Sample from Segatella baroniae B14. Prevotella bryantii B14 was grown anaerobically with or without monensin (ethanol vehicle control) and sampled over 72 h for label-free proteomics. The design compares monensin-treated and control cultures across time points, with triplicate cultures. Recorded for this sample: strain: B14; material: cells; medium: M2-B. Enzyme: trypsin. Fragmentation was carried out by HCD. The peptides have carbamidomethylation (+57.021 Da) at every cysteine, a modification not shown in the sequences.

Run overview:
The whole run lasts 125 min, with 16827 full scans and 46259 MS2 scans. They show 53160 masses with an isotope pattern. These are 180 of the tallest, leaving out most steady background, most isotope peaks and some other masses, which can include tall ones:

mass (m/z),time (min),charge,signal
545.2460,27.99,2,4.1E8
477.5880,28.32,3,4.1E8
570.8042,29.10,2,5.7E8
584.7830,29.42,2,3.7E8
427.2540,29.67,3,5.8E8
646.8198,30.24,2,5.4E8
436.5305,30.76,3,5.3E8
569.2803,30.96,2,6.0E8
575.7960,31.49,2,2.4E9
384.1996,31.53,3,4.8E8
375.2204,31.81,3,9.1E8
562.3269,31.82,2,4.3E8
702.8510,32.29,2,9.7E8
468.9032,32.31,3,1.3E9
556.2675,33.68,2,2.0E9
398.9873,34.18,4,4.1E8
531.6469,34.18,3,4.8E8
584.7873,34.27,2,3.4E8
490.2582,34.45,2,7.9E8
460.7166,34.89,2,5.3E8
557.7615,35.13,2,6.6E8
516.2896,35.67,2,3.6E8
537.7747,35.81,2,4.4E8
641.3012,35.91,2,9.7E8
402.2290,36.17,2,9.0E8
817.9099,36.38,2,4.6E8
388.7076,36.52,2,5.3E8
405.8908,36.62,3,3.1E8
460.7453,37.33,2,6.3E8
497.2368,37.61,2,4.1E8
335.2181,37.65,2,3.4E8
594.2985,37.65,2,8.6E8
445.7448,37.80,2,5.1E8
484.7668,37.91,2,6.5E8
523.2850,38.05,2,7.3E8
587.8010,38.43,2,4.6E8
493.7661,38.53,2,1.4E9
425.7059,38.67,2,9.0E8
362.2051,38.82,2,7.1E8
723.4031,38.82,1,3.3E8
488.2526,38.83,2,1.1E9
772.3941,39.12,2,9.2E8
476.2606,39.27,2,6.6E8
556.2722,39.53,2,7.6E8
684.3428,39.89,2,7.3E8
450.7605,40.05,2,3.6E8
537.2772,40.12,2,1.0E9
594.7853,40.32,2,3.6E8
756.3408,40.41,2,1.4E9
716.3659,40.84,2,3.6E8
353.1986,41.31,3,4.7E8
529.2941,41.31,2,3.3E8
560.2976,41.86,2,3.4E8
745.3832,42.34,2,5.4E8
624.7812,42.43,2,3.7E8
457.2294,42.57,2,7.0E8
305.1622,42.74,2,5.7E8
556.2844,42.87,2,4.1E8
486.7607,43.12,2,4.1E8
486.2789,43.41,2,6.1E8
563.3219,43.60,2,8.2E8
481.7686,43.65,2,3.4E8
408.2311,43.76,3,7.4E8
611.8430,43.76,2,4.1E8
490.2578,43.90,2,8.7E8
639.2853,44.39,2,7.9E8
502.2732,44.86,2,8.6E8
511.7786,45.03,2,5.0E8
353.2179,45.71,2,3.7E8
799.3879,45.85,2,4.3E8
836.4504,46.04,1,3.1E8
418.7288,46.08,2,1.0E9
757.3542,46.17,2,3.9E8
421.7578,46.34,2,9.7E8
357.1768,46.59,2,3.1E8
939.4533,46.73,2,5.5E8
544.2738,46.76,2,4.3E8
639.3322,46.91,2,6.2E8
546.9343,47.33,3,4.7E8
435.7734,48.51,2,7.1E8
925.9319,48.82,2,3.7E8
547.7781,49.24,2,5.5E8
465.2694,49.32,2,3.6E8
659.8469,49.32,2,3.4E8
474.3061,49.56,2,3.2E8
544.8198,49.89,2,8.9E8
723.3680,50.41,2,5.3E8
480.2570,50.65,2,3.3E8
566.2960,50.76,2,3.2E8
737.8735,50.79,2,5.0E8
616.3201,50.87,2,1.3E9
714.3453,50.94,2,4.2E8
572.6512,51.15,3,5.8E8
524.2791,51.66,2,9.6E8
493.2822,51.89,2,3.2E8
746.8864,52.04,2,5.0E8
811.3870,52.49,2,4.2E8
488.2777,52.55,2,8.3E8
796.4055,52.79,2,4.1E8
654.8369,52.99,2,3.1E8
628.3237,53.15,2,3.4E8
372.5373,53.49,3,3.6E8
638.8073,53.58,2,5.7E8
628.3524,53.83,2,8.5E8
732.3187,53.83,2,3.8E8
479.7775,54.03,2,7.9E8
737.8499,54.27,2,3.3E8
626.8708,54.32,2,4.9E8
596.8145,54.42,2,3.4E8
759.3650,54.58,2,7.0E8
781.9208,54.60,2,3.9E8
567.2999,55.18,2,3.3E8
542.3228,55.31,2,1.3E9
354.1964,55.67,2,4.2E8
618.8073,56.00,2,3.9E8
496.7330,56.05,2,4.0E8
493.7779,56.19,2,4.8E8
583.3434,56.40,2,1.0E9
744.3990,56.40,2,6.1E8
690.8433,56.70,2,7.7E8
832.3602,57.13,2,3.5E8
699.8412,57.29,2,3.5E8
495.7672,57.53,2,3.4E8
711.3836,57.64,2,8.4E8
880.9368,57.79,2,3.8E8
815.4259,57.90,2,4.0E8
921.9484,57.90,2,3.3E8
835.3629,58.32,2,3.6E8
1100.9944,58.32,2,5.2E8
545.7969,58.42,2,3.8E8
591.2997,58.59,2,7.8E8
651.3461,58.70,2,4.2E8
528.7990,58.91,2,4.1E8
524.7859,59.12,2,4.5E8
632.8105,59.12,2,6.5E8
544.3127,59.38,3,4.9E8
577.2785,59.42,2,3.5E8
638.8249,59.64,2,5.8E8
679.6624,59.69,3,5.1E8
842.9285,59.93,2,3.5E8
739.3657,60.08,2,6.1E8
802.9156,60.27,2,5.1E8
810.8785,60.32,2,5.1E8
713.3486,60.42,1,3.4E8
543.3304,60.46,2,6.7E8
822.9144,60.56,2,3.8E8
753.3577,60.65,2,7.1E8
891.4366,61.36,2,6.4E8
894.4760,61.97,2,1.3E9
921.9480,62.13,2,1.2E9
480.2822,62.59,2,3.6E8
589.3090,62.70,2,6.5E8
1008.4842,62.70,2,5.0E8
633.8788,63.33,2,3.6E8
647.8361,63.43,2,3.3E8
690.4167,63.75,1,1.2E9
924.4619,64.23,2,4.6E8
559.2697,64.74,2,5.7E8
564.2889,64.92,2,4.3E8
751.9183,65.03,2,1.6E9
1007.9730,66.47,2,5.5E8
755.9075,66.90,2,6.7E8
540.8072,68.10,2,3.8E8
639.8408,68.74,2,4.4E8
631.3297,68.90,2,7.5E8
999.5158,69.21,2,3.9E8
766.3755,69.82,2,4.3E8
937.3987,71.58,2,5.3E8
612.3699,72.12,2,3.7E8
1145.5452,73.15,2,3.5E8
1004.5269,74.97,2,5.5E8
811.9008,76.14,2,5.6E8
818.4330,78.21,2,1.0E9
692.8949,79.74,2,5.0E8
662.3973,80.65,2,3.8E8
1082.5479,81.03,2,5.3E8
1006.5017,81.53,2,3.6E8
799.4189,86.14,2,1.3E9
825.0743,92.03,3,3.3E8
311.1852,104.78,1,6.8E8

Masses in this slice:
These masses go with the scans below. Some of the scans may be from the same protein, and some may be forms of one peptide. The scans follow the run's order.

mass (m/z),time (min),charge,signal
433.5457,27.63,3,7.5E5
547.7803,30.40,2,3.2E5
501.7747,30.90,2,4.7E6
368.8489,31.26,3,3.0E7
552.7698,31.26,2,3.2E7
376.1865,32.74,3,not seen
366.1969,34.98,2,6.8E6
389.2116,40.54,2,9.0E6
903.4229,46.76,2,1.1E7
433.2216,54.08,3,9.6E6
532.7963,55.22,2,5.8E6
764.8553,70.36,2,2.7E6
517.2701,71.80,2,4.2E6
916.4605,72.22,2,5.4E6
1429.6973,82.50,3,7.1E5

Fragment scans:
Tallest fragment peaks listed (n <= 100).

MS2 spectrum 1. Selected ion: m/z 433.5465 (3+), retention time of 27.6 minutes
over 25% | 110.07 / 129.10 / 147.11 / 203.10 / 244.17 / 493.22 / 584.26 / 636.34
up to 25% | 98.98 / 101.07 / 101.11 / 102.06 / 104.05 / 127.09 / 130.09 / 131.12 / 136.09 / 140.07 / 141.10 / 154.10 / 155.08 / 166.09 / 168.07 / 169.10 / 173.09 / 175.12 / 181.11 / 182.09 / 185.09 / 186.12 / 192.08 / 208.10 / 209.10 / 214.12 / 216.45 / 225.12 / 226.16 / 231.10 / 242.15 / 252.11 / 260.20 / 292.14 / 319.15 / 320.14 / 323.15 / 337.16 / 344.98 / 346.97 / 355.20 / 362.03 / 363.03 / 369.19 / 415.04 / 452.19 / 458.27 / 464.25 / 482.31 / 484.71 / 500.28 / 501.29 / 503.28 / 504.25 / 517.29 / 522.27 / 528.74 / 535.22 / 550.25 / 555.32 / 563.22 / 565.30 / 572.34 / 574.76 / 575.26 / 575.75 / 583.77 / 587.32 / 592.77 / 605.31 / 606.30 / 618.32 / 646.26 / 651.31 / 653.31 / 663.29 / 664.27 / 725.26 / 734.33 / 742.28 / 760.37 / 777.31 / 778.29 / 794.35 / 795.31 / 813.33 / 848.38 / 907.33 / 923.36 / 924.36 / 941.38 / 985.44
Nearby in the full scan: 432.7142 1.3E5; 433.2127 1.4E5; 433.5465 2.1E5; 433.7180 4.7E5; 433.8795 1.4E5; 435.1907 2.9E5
Peptide: IQAHNETMEPK isolated at M+1
ID confidence: very strong
Source protein: Transcription termination factor Rho (rho, D8DY73, Segatella baroniae)
Peak assignments: 244.17 y2, 129.10 y1-H2O, 584.26 y10-NH3 2+, 110.07 Imm-H, 147.11 y1, 493.22 y8 2+, 226.16 y2-H2O, 848.38 y7, 355.20 y3-H2O, 583.77 y10-H2O 2+, 528.74 y9 2+, 130.09 y1-NH3, 102.06 Imm-E, 504.25 y4, 734.33 y6, 225.12 b2-NH3, 985.44 y8, 242.15 b2, 337.16 int QAH, 323.15 int AHN, 592.77 y10 2+, 104.05 Imm-M, 452.19 int AHNE, 484.71 y8-NH3 2+, 101.07 Imm-Q, 101.11 Imm-K

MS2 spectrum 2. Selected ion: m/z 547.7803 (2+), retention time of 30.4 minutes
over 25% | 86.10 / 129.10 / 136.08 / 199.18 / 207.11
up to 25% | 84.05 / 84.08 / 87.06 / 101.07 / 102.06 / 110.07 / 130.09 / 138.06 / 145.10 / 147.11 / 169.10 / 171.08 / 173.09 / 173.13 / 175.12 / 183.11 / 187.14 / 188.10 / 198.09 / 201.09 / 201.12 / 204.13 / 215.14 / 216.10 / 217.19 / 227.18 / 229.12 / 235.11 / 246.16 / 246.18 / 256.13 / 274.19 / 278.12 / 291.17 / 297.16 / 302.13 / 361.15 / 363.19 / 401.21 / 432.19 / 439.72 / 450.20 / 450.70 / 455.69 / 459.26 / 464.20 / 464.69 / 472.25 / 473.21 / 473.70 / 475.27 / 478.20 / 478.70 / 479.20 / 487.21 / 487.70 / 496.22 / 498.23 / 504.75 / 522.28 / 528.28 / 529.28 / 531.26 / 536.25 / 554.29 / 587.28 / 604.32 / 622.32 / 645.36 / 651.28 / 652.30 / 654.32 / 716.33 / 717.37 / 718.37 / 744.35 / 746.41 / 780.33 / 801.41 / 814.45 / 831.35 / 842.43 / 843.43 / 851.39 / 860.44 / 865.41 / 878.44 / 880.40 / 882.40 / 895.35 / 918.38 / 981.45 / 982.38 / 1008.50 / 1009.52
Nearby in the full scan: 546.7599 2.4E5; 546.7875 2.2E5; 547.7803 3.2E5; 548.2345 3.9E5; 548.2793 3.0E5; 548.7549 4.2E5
Peptide: AYNTVSPASGK
ID confidence: strong
Source protein: Transcription termination factor Rho (rho, D8DY73, Segatella baroniae)
Peak assignments: 136.08 Imm-Y, 207.11 a2, 129.10 y1-H2O, 459.26 y5, 860.44 y9, 147.11 y1, 84.08 Imm-K-NH3, 645.36 y7, 235.11 b2, 746.41 y8, 843.43 y9-NH3, 130.09 y1-NH3, 87.06 Imm-N, 216.10 int ASG, 291.17 y3, 432.19 b4-H2O, 198.09 int ASG-H2O, 204.13 y2, 528.28 y6-H2O, 450.20 b4, 531.26 b5-H2O, 716.33 b7-NH3, 256.13 int SPA
Probable co-eluting peptide: LSDEDM(ox)DVR/2 at m/z 548.23, with 175.12 y1, 201.12 b2, 274.19 y2, 536.25 y4, 651.28 y5, 895.35 y7, 982.38 y8

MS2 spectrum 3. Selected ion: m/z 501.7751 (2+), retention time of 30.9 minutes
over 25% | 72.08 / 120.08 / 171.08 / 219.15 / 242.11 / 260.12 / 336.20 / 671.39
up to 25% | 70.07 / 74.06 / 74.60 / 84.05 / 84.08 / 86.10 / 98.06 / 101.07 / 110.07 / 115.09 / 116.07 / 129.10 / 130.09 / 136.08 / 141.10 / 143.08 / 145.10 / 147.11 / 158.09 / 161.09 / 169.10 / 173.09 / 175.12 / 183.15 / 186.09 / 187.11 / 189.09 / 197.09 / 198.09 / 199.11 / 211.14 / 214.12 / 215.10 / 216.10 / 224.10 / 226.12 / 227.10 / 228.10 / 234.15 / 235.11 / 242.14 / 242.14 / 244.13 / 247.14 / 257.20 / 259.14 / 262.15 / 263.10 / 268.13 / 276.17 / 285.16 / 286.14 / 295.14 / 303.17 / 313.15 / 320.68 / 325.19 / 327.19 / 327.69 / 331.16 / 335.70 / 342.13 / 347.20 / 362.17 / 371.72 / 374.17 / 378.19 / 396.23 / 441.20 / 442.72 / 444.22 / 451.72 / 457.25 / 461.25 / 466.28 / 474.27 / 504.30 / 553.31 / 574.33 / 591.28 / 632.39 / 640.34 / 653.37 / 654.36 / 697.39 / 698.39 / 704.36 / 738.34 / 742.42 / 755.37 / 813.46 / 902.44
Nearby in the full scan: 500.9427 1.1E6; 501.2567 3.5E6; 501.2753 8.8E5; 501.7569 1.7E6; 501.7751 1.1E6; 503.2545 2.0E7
Peptide: STAAPINATR isolated at M+1
ID confidence: very strong
Source protein: Uncharacterized protein (PBR_0122, D8DXT7, Segatella baroniae)
Peak assignments: 671.39 y6, 242.11 b3-H2O, 171.08 b2-H2O, 260.12 b3, 336.20 y6 2+, 813.46 y8, 161.09 a2, 189.09 b2, 143.08 int AA, 175.12 y1, 742.42 y7, 86.10 Imm-L/I, 461.25 y4, 70.07 Imm-P, 183.15 int PI-CO, 574.33 y5, 331.16 b4, 313.15 b4-H2O, 211.14 int PI, 173.09 int TA, 371.72 y7 2+, 654.36 y6-NH3, 115.09 int AA-CO, 303.17 a4, 276.17 y2, 325.19 int PIN, 347.20 y3, 444.22 y4-NH3, 259.14 y2-NH3, 169.10 int AP, 74.06 Imm-T, 145.10 int TA-CO, 158.09 y1-NH3, 186.09 int NA, 396.23 int APIN, 244.13 int TAA, 653.37 y6-H2O, 141.10 int AP-CO, 327.19 y6-H2O 2+, 226.12 int TAA-H2O

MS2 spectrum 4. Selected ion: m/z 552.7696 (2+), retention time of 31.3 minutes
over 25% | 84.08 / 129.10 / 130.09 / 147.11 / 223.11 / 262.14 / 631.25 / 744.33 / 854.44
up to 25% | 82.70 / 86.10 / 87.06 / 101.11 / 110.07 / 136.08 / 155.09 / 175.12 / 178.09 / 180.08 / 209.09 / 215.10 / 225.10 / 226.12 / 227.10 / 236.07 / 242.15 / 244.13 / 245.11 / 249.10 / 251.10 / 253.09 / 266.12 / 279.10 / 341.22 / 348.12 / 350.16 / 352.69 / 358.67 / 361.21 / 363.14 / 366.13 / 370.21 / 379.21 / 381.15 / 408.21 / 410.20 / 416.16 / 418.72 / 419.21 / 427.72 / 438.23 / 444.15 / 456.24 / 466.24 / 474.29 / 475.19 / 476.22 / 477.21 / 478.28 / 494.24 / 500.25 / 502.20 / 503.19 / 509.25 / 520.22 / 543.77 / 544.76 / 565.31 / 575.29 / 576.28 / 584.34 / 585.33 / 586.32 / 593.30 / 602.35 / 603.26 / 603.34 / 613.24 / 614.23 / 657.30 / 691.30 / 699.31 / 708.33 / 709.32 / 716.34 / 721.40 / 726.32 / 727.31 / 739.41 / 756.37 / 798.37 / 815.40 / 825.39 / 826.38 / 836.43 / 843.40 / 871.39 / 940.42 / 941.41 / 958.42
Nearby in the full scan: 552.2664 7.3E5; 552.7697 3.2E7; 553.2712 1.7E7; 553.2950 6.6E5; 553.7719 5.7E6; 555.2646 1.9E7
Peptide: SYDHQLVDK
ID confidence: very strong
Source protein: Small ribosomal subunit protein uS10 (rpsJ, D8E062, Segatella baroniae)
Peak assignments: 223.11 a2, 262.14 y2, 147.11 y1, 129.10 y1-H2O, 84.08 Imm-K-NH3, 631.25 b5, 130.09 y1-NH3, 744.33 b6, 854.44 y7, 370.21 y6 2+, 427.72 y7 2+, 739.41 y6, 110.07 Imm-H, 361.21 y3, 136.08 Imm-Y, 251.10 b2, 381.15 int DHQ, 474.29 y4, 503.19 b4, 494.24 int DHQL, 602.35 y5, 509.25 y8 2+, 843.40 b7, 475.19 a4, 253.09 int DH, 266.12 int HQ, 958.42 b8, 585.33 y5-NH3, 244.13 y2-H2O, 543.77 parent-H2O 2+, 245.11 y2-NH3, 726.32 b6-H2O, 86.10 Imm-L/I, 366.13 b3, 716.34 a6, 225.10 int DH-CO, 279.10 int YD, 584.34 y5-H2O, 379.21 int HQL, 478.28 int HQLV, 613.24 b5-H2O, 418.72 y7-H2O 2+, 242.15 int QL, 456.24 int QLVD, 419.21 y7-NH3 2+, 815.40 a7, 836.43 y7-H2O, 215.10 int VD, 825.39 b7-H2O, 341.22 int QLV, 101.11 Imm-K, 500.25 y8-H2O 2+, 416.16 int YDH, 826.38 b7-NH3, 721.40 y6-H2O, 940.42 b8-H2O, 348.12 b3-H2O

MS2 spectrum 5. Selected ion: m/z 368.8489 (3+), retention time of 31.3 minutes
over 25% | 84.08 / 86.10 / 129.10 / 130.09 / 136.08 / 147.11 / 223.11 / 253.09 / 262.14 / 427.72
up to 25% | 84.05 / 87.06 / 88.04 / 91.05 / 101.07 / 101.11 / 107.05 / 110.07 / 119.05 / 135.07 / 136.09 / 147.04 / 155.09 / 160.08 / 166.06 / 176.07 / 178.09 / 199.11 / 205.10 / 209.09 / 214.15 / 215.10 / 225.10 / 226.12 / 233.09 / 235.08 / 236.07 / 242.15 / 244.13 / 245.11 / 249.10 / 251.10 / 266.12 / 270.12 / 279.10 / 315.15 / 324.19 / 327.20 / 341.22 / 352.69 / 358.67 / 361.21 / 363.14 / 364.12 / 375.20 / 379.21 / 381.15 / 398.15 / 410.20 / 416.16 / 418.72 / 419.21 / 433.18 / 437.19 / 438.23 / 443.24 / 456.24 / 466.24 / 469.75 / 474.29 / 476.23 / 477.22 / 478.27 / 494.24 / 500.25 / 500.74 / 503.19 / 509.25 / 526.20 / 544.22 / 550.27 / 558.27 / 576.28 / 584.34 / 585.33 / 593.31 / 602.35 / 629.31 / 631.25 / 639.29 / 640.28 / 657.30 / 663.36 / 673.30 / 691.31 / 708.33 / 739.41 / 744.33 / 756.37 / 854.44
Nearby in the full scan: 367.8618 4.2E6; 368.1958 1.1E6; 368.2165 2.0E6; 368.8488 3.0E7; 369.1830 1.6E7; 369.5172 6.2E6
The same neutral mass as scan 4, at another charge and at about the same time. Recurring here: that scan's y2, y3, y4, y5, y6, y7, y7 2+ and y8 2+.
Peptide: SYDHQLVDK
ID confidence: very strong
Source protein: Small ribosomal subunit protein uS10 (rpsJ, D8E062, Segatella baroniae)
Peak assignments: 223.11 a2, 136.08 Imm-Y, 129.10 y1-H2O, 84.08 Imm-K-NH3, 262.14 y2, 253.09 int DH, 147.11 y1, 130.09 y1-NH3, 427.72 y7 2+, 86.10 Imm-L/I, 110.07 Imm-H, 381.15 int DHQ, 361.21 y3, 494.24 int DHQL, 419.21 y7-NH3 2+, 602.35 y5, 585.33 y5-NH3, 418.72 y7-H2O 2+, 474.29 y4, 509.25 y8 2+, 225.10 int DH-CO, 244.13 y2-H2O, 266.12 int HQ, 544.22 int YDHQ, 251.10 b2, 416.16 int YDH, 584.34 y5-H2O, 101.07 Imm-Q, 245.11 y2-NH3, 739.41 y6, 84.05 Imm-Q-NH3, 242.15 int QL, 500.25 y8-H2O 2+, 379.21 int HQL, 631.25 b5, 101.11 Imm-K, 456.24 int QLVD, 478.27 int HQLV, 215.10 int VD, 500.74 y8-NH3 2+, 854.44 y7, 88.04 Imm-D, 214.15 int QL-CO, 503.19 b4, 233.09 b2-H2O, 279.10 int YD, 744.33 b6

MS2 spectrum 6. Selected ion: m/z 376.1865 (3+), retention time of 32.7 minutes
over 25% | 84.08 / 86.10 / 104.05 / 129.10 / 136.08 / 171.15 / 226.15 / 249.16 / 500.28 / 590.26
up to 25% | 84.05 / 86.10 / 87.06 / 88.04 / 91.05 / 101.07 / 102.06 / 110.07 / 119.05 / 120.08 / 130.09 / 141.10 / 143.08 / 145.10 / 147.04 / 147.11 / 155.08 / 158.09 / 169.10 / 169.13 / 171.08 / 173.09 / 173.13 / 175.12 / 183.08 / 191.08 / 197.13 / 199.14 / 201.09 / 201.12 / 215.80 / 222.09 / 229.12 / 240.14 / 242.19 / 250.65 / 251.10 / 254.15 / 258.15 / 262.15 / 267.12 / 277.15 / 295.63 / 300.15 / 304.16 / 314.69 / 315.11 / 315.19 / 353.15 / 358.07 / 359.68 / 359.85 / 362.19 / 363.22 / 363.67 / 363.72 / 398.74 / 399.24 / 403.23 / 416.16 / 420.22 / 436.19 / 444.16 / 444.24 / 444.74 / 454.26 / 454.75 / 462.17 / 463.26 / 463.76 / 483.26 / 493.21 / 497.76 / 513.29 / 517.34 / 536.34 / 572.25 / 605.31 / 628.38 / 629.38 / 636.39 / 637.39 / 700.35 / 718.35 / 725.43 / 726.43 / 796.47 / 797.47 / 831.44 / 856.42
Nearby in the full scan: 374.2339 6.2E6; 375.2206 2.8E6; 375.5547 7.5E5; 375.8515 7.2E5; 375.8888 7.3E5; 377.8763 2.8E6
Peptide: MYLKPGCEK isolated at M+1
ID confidence: very strong
Source protein: L-rhamnose mutarotase (rhaU, D8DVN6, Segatella baroniae)
Peak assignments: 129.10 y1-H2O, 136.08 Imm-Y, 590.26 y5, 86.10 Imm-L/I, 84.08 Imm-K-NH3, 104.05 Imm-M, 267.12 a2, 718.35 y6, 147.11 y1, 493.21 y4, 84.05 Imm-E-H2O, 444.16 int PGCE, 315.11 int PGC, 130.09 y1-NH3, 102.06 Imm-E, 359.68 y6 2+, 497.76 y8 2+, 572.25 y5-H2O, 436.19 y3, 295.63 y5 2+, 831.44 y7, 258.15 y2-H2O, 700.35 y6-H2O

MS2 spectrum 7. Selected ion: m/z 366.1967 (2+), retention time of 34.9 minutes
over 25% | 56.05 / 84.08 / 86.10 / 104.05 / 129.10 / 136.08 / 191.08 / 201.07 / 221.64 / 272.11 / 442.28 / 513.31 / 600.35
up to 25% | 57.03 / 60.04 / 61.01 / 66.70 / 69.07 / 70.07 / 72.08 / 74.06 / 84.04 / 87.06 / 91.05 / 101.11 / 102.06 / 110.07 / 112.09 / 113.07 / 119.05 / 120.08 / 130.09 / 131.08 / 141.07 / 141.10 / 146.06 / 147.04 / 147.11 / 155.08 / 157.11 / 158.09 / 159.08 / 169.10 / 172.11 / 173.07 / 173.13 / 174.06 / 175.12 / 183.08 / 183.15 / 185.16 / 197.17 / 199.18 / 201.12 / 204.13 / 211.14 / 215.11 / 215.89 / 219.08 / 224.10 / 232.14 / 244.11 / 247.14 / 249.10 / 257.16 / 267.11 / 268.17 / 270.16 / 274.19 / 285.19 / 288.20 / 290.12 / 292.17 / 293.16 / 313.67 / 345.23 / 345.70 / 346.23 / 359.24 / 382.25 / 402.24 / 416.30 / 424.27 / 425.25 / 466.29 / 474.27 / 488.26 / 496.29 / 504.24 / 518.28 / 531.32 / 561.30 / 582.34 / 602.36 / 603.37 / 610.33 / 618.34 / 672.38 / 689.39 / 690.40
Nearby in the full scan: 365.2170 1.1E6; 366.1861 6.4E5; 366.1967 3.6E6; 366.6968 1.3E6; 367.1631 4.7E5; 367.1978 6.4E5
Peptide: MSAPIGR
ID confidence: very strong
Source protein: Uncharacterized protein (PBR_0122, D8DXT7, Segatella baroniae)
Peak assignments: 104.05 Imm-M, 442.28 y4, 86.10 Imm-L/I, 600.35 y6, 221.64 y4 2+, 513.31 y5, 201.07 b2-H2O, 191.08 a2, 272.11 b3-H2O, 70.07 Imm-P, 219.08 b2, 175.12 y1, 345.23 y3, 425.25 y4-NH3, 232.14 y2, 183.15 int PI-CO, 257.16 y5 2+, 131.08 int SA-CO, 211.14 int PI, 159.08 int SA, 424.27 y4-H2O, 290.12 b3, 112.09 Imm-R-NH3, 141.10 int AP-CO, 169.10 int AP, 60.04 Imm-S, 582.34 y6-H2O, 215.11 y2-NH3, 158.09 y1-NH3, 141.07 int SA-H2O, 157.11 y1-H2O, 496.29 y5-NH3, 268.17 int PIG

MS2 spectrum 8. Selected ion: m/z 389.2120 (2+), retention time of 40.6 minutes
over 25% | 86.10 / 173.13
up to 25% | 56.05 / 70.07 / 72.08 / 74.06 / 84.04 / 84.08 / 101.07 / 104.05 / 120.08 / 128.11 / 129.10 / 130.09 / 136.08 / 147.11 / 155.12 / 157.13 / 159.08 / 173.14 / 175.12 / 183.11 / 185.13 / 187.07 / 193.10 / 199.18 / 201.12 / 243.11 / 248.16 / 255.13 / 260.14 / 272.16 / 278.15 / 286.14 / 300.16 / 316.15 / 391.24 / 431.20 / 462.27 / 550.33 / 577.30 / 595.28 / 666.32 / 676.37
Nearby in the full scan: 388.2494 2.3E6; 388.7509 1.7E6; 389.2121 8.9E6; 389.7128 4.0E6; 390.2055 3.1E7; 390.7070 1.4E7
Peptide: TVDALMK
ID confidence: very strong
Source protein: Small ribosomal subunit protein uS10 (rpsJ, D8E062, Segatella baroniae)
Peak assignments: 173.13 a2, 86.10 Imm-L/I, 300.16 int DAL, 577.30 y5, 278.15 y2, 74.06 a1, 147.11 y1, 129.10 y1-H2O, 72.08 Imm-V, 201.12 b2, 187.07 int DA, 462.27 y4, 84.08 Imm-K-NH3, 130.09 y1-NH3, 391.24 y3, 104.05 Imm-M, 157.13 int AL-CO, 676.37 y6, 185.13 int AL, 260.14 y2-H2O, 286.14 int VDA, 183.11 b2-H2O, 431.20 int DALM, 159.08 int DA-CO, 316.15 b3

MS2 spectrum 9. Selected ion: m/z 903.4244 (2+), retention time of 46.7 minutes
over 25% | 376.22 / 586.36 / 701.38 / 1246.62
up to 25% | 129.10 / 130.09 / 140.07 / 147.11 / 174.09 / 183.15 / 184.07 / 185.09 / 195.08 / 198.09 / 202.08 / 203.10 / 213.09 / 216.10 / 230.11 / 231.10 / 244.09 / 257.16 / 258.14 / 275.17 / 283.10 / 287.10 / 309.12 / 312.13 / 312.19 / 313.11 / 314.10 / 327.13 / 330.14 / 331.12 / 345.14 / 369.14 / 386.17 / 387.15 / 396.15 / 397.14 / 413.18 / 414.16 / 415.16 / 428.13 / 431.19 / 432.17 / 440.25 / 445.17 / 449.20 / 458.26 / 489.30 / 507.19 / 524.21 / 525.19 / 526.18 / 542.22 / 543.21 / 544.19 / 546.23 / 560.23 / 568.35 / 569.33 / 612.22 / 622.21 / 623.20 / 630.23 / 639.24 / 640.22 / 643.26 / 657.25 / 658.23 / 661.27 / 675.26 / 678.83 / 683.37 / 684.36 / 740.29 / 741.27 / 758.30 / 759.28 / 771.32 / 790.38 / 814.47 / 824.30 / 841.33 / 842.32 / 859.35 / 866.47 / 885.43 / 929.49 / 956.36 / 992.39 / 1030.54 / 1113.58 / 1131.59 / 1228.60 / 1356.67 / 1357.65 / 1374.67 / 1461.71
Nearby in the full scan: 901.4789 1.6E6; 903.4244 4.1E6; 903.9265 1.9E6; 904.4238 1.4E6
Peptide: ETNSQDTTDIDPITQK
ID confidence: very strong
Source protein: L-rhamnose mutarotase (rhaU, D8DVN6, Segatella baroniae)
Peak assignments: 586.36 y5, 1246.62 y11, 376.22 y3, 701.38 y6, 1131.59 y10, 1030.54 y9, 929.49 y8, 414.16 b4-H2O, 814.47 y7, 327.13 b3-H2O, 1461.71 y13, 1357.65 y12-NH3, 213.09 b2-H2O, 1374.67 y12, 275.17 y2, 230.11 int TQ, 258.14 y2-NH3, 432.17 b4, 1228.60 y11-H2O, 542.22 b5-H2O, 345.14 b3, 216.10 int TN, 758.30 b7-H2O, 202.08 int NS, 568.35 y5-H2O, 657.25 b6-H2O, 231.10 b2, 147.11 y1, 257.16 y2-H2O, 440.25 int PITQ, 431.19 int TNSQ, 313.11 int SQD-H2O, 569.33 y5-NH3, 331.12 int SQD, 129.10 y1-H2O, 445.17 int NSQD, 543.21 b5-NH3, 489.30 y4, 675.26 b6, 330.14 int NSQ, 312.19 int PIT, 312.13 int NSQ-H2O, 130.09 y1-NH3, 174.09 int NS-CO, 859.35 b8-H2O, 658.23 b6-NH3, 992.39 b9, 203.10 a2, 244.09 int QD, 678.83 y12-H2O 2+, 759.28 b7-NH3, 683.37 y6-H2O, 560.23 b5, 1113.58 y10-H2O, 1356.67 y12-H2O, 184.07 int NS-H2O, 198.09 int TN-H2O, 684.36 y6-NH3

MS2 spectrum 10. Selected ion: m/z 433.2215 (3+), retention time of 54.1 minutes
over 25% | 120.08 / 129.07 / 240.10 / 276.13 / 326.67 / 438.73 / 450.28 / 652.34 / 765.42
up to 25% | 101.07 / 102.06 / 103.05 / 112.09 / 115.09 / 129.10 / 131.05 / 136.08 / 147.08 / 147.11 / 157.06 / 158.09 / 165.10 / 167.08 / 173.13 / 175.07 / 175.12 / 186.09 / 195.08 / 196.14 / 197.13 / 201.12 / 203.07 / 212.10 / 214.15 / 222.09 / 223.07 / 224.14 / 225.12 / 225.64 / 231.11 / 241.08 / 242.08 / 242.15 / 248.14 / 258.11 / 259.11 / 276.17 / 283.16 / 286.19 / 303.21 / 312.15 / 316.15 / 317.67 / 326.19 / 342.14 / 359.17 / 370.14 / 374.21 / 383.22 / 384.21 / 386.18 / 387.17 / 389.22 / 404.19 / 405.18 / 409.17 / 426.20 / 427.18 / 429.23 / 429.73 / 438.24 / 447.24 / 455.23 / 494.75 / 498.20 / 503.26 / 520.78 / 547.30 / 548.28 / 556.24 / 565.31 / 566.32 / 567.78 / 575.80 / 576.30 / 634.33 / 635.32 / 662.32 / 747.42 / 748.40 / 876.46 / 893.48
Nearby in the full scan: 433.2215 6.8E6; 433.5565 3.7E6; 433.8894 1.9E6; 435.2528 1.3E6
Peptide: EQFQLSDFKR
ID confidence: very strong
Source protein: Small ribosomal subunit protein uS10 (rpsJ, D8E062, Segatella baroniae)
Peak assignments: 120.08 Imm-F, 652.34 y5, 438.73 y7-NH3 2+, 765.42 y6, 450.28 y3, 276.13 int QF, 326.67 y5 2+, 240.10 b2-H2O, 175.12 y1, 225.64 y3 2+, 565.31 y4, 438.24 y7-H2O 2+, 387.17 b3-H2O, 383.22 y6 2+, 303.21 y2, 102.06 a1, 876.46 y7-NH3, 283.16 y4 2+, 101.07 Imm-Q, 520.78 y8 2+, 214.15 int QL-CO, 258.11 b2, 634.33 y5-H2O, 576.30 y9-NH3 2+, 893.48 y7, 203.07 int SD, 173.13 int LS-CO, 447.24 y7 2+, 635.32 y5-NH3, 201.12 int LS, 748.40 y6-NH3, 317.67 y5-H2O 2+, 241.08 b2-NH3, 404.19 int QFQ, 286.19 y2-NH3, 248.14 int QF-CO, 175.07 int SD-CO, 276.17 int FK, 374.21 y6-H2O 2+, 747.42 y6-H2O, 548.28 y4-NH3, 389.22 int FQL, 242.15 int QL, 575.80 y9-H2O 2+, 158.09 y1-NH3, 316.15 int LSD, 112.09 Imm-R-NH3, 547.30 y4-H2O

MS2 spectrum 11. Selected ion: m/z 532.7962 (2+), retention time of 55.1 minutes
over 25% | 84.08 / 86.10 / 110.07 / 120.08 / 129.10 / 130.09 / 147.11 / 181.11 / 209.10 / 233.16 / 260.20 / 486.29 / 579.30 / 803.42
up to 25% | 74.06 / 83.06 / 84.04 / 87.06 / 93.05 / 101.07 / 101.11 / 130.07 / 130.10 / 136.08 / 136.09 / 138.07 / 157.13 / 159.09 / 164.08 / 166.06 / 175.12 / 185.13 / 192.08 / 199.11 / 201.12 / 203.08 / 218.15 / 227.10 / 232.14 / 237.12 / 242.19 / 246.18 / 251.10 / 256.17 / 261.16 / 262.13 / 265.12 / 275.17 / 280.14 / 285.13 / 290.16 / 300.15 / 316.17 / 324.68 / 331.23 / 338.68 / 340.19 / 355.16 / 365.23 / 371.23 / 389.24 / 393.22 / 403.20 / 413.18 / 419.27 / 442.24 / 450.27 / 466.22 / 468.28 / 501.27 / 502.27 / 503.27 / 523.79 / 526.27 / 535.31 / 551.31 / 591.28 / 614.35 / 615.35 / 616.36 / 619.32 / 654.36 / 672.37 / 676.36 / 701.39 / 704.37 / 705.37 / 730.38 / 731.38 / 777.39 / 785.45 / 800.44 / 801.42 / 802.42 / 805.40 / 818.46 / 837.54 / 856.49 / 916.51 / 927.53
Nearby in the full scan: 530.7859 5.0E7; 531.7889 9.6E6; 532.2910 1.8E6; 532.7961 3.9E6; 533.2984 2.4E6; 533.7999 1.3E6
Peptide: HAAIWPELK
ID confidence: very strong
Source protein: L-rhamnose mutarotase (rhaU, D8DVN6, Segatella baroniae)
Peak assignments: 110.07 Imm-H, 86.10 Imm-L/I, 209.10 b2, 486.29 y4, 147.11 y1, 260.20 y2, 129.10 y1-H2O, 181.11 a2, 579.30 b5, 84.08 Imm-K-NH3, 130.09 y1-NH3, 393.22 b4, 227.10 int PE, 280.14 b3, 856.49 y7, 262.13 b3-H2O, 672.37 y5, 927.53 y8, 159.09 Imm-W, 805.40 b7, 340.19 int PEL, 199.11 int PE-CO, 551.31 a5, 365.23 a4, 242.19 y2-H2O, 157.13 int AI-CO, 413.18 int WPE, 185.13 int AI, 523.79 parent-H2O 2+, 338.68 b6 2+, 785.45 y6, 371.23 y3-H2O, 468.28 y4-H2O, 84.04 Imm-E-H2O, 442.24 int AAIW, 389.24 y3, 256.17 int AAI, 290.16 b5 2+, 130.10 y1-H2O isotope, 526.27 int IWPE, 654.36 y5-H2O, 101.11 Imm-K, 676.36 b6, 403.20 b7 2+

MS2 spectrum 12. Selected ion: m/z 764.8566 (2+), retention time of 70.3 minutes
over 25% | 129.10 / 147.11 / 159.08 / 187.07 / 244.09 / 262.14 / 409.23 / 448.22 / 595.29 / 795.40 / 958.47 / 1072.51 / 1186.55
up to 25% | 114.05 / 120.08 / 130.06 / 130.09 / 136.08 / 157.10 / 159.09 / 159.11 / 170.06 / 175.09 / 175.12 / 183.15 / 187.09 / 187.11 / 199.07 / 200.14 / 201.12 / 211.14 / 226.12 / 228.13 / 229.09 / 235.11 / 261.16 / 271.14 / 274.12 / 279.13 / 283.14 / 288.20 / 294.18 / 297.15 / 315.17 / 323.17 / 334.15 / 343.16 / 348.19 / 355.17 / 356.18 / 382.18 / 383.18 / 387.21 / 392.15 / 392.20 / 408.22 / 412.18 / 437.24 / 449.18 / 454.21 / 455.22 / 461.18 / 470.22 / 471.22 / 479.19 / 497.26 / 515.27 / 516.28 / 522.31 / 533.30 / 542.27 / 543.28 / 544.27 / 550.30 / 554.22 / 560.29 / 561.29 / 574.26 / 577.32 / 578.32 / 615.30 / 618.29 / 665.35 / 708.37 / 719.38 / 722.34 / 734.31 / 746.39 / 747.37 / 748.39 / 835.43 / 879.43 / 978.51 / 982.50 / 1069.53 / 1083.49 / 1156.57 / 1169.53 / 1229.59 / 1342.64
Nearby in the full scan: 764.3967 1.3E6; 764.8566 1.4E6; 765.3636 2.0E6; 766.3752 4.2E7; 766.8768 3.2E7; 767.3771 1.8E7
Peptide: DAGVNNYSIFWDK
ID confidence: very strong
Source protein: L-rhamnose mutarotase (rhaU, D8DVN6, Segatella baroniae)
Peak assignments: 244.09 b3, 595.29 y4, 1186.55 y9, 795.40 y6, 448.22 y3, 129.10 y1-H2O, 187.07 b2, 262.14 y2, 159.08 a2, 958.47 y7, 147.11 y1, 1072.51 y8, 315.17 a4, 120.08 Imm-F, 136.08 Imm-Y, 708.37 y5, 1169.53 y9-NH3, 343.16 b4, 130.09 y1-NH3, 229.09 int NN, 159.09 Imm-W, 471.22 y7-NH3 2+, 554.22 b6-NH3, 1342.64 y11, 449.18 int FWD, 157.10 int GV, 348.19 int SIF, 392.15 int NNY, 201.12 int SI, 261.16 int IF, 734.31 b7, 228.13 int AGV, 334.15 int FW, 479.19 int NNYS, 271.14 int GVN

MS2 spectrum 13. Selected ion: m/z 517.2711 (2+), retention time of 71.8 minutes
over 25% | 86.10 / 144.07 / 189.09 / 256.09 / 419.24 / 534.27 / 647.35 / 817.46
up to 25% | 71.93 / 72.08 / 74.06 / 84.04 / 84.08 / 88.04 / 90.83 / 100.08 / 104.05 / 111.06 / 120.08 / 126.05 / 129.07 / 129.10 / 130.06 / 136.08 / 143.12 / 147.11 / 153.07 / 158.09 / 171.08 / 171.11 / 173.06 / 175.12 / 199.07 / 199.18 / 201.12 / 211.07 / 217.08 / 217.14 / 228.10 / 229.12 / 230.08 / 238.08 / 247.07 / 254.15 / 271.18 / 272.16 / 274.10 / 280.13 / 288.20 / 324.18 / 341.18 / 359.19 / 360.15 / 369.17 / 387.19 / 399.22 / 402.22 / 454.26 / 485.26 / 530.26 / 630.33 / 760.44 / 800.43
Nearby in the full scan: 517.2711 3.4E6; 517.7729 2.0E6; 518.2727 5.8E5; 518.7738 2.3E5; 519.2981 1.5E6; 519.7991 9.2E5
Peptide: DTGILDMIR
ID confidence: very strong
Source protein: Uncharacterized protein (PBR_0122, D8DXT7, Segatella baroniae)
Peak assignments: 647.35 y5, 817.46 y7, 256.09 b3-H2O, 86.10 Imm-L/I, 189.09 a2, 534.27 y4, 419.24 y3, 199.07 b2-H2O, 274.10 b3, 143.12 int GI-CO, 217.08 b2, 175.12 y1, 359.19 a4, 760.44 y6, 387.19 b4, 288.20 y2, 171.11 int GI, 271.18 y2-NH3, 74.06 Imm-T, 88.04 a1, 630.33 y5-NH3, 104.05 Imm-M, 402.22 y3-NH3, 369.17 b4-H2O, 229.12 int LD, 272.16 int TGI, 247.07 int DM, 158.09 y1-NH3, 800.43 y7-NH3, 201.12 int LD-CO, 399.22 int GILD, 254.15 int TGI-H2O, 324.18 y5 2+

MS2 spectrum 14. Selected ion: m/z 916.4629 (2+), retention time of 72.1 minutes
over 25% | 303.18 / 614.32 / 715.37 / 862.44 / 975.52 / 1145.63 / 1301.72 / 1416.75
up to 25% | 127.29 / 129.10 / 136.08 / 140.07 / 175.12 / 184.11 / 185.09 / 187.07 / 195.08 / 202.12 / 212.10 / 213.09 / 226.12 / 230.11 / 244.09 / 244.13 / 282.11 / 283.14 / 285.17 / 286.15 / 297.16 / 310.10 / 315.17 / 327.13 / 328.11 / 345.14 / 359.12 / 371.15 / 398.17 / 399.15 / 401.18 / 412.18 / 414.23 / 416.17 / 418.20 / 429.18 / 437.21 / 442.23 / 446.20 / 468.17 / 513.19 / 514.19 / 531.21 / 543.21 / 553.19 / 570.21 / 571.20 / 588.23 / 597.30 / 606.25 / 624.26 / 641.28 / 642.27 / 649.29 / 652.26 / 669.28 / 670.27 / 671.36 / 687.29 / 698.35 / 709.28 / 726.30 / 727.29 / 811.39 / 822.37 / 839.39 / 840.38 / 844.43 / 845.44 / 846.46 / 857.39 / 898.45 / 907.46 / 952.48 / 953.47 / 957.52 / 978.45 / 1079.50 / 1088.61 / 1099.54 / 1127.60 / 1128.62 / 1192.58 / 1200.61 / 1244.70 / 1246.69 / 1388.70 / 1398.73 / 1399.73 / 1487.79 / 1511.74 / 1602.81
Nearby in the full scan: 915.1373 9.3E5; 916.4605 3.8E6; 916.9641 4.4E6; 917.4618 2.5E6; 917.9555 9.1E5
Peptide: unknown

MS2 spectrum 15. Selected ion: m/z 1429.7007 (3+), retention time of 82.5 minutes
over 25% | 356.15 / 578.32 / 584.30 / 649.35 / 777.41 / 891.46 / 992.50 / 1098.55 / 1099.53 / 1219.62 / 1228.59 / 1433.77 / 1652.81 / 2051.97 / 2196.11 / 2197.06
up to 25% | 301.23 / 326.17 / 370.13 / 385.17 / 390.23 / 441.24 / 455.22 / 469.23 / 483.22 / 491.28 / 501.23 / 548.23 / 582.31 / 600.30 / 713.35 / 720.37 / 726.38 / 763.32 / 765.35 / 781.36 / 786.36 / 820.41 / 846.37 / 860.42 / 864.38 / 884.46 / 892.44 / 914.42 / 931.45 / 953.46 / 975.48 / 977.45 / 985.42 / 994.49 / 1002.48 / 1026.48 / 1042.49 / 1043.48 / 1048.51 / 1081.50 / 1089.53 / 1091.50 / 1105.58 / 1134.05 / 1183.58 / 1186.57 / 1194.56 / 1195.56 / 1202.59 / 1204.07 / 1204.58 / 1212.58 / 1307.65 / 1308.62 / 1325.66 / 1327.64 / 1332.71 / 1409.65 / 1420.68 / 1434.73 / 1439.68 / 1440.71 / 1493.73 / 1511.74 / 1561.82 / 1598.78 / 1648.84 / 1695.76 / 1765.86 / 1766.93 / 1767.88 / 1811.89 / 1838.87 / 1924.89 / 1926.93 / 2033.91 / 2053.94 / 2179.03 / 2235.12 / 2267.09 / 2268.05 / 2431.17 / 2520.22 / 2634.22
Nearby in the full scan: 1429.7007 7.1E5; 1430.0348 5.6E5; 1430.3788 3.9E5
Peptide: DGQSIVGEGAQGLLWSGSIYAPATDYSQTLNITNGAASTGVSK isolated at M+2
ID confidence: strong
Peak assignments: 992.50 y11, 1219.62 y13, 1098.55 y22 2+, 2196.11 y22, 578.32 y6, 777.41 y9, 649.35 y7, 1433.77 y15, 891.46 y10, 1212.58 b13, 1325.66 b14, 1332.71 y14, 1105.58 y12, 491.28 y5, 2179.03 y22-NH3, 1308.62 b14-NH3, 1648.84 y17, 1811.89 y18, 385.17 int PATD, 1042.49 b11, 600.30 b6, 390.23 y4, 483.22 b5-H2O, 370.13 b4-H2O, 1493.73 b15-H2O, 1926.93 y19, 1598.78 b16, 1134.05 y23 2+, 1561.82 y16, 1307.65 b14-H2O, 1081.50 b12-H2O, 1089.53 y22-H2O 2+, 1202.59 y13-NH3, 914.42 b10, 501.23 b5, 786.36 b8, 975.48 y11-NH3, 1511.74 b15, 2267.09 y23, 1838.87 b19-NH3, 720.37 y8, 1195.56 b13-NH3, 1194.56 b13-H2O, 548.23 int PATDY

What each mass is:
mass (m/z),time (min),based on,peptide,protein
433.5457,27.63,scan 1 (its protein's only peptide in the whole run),IQAHNETMEPK isolated at M+1,rho (rests on one peptide)
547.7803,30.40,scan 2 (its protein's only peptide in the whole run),AYNTVSPASGK,rho (rests on one peptide)
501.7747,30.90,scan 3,STAAPINATR isolated at M+1,Uncharacterized protein (D8DXT7)
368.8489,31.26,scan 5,SYDHQLVDK,rpsJ
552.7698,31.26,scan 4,SYDHQLVDK,rpsJ
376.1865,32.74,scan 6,MYLKPGCEK isolated at M+1,rhaU
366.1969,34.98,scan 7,MSAPIGR,Uncharacterized protein (D8DXT7)
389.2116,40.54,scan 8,TVDALMK,rpsJ
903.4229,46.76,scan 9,ETNSQDTTDIDPITQK,rhaU
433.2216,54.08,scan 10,EQFQLSDFKR,rpsJ
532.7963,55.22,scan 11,HAAIWPELK,rhaU
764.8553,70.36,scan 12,DAGVNNYSIFWDK,rhaU
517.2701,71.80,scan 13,DTGILDMIR,Uncharacterized protein (D8DXT7)
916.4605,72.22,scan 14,not assigned,-
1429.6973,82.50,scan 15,DGQSIVGEGAQGLLWSGSIYAPATDYSQTLNITNGAASTGVSK isolated at M+2,-

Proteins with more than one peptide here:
- Scans 1 and 2: 2 peptides of Transcription termination factor Rho (rho, D8DY73, Segatella baroniae). These scans cover residues 207-217 and 523-533 of its 668 residues.
- Scans 3, 7 and 13: 3 peptides of Uncharacterized protein (PBR_0122, D8DXT7, Segatella baroniae). These scans cover residues 62-70, 156-165 and 196-202 of its 214 residues.
- Scans 4, 5, 8 and 10: 3 peptides of Small ribosomal subunit protein uS10 (rpsJ, D8E062, Segatella baroniae). These scans cover residues 11-19, 62-71 and 82-88 of its 101 residues.
- Scans 6, 9, 11 and 12: 4 peptides of L-rhamnose mutarotase (rhaU, D8DVN6, Segatella baroniae). These scans cover residues 8-16, 22-30, 35-47 and 61-76 of its 105 residues.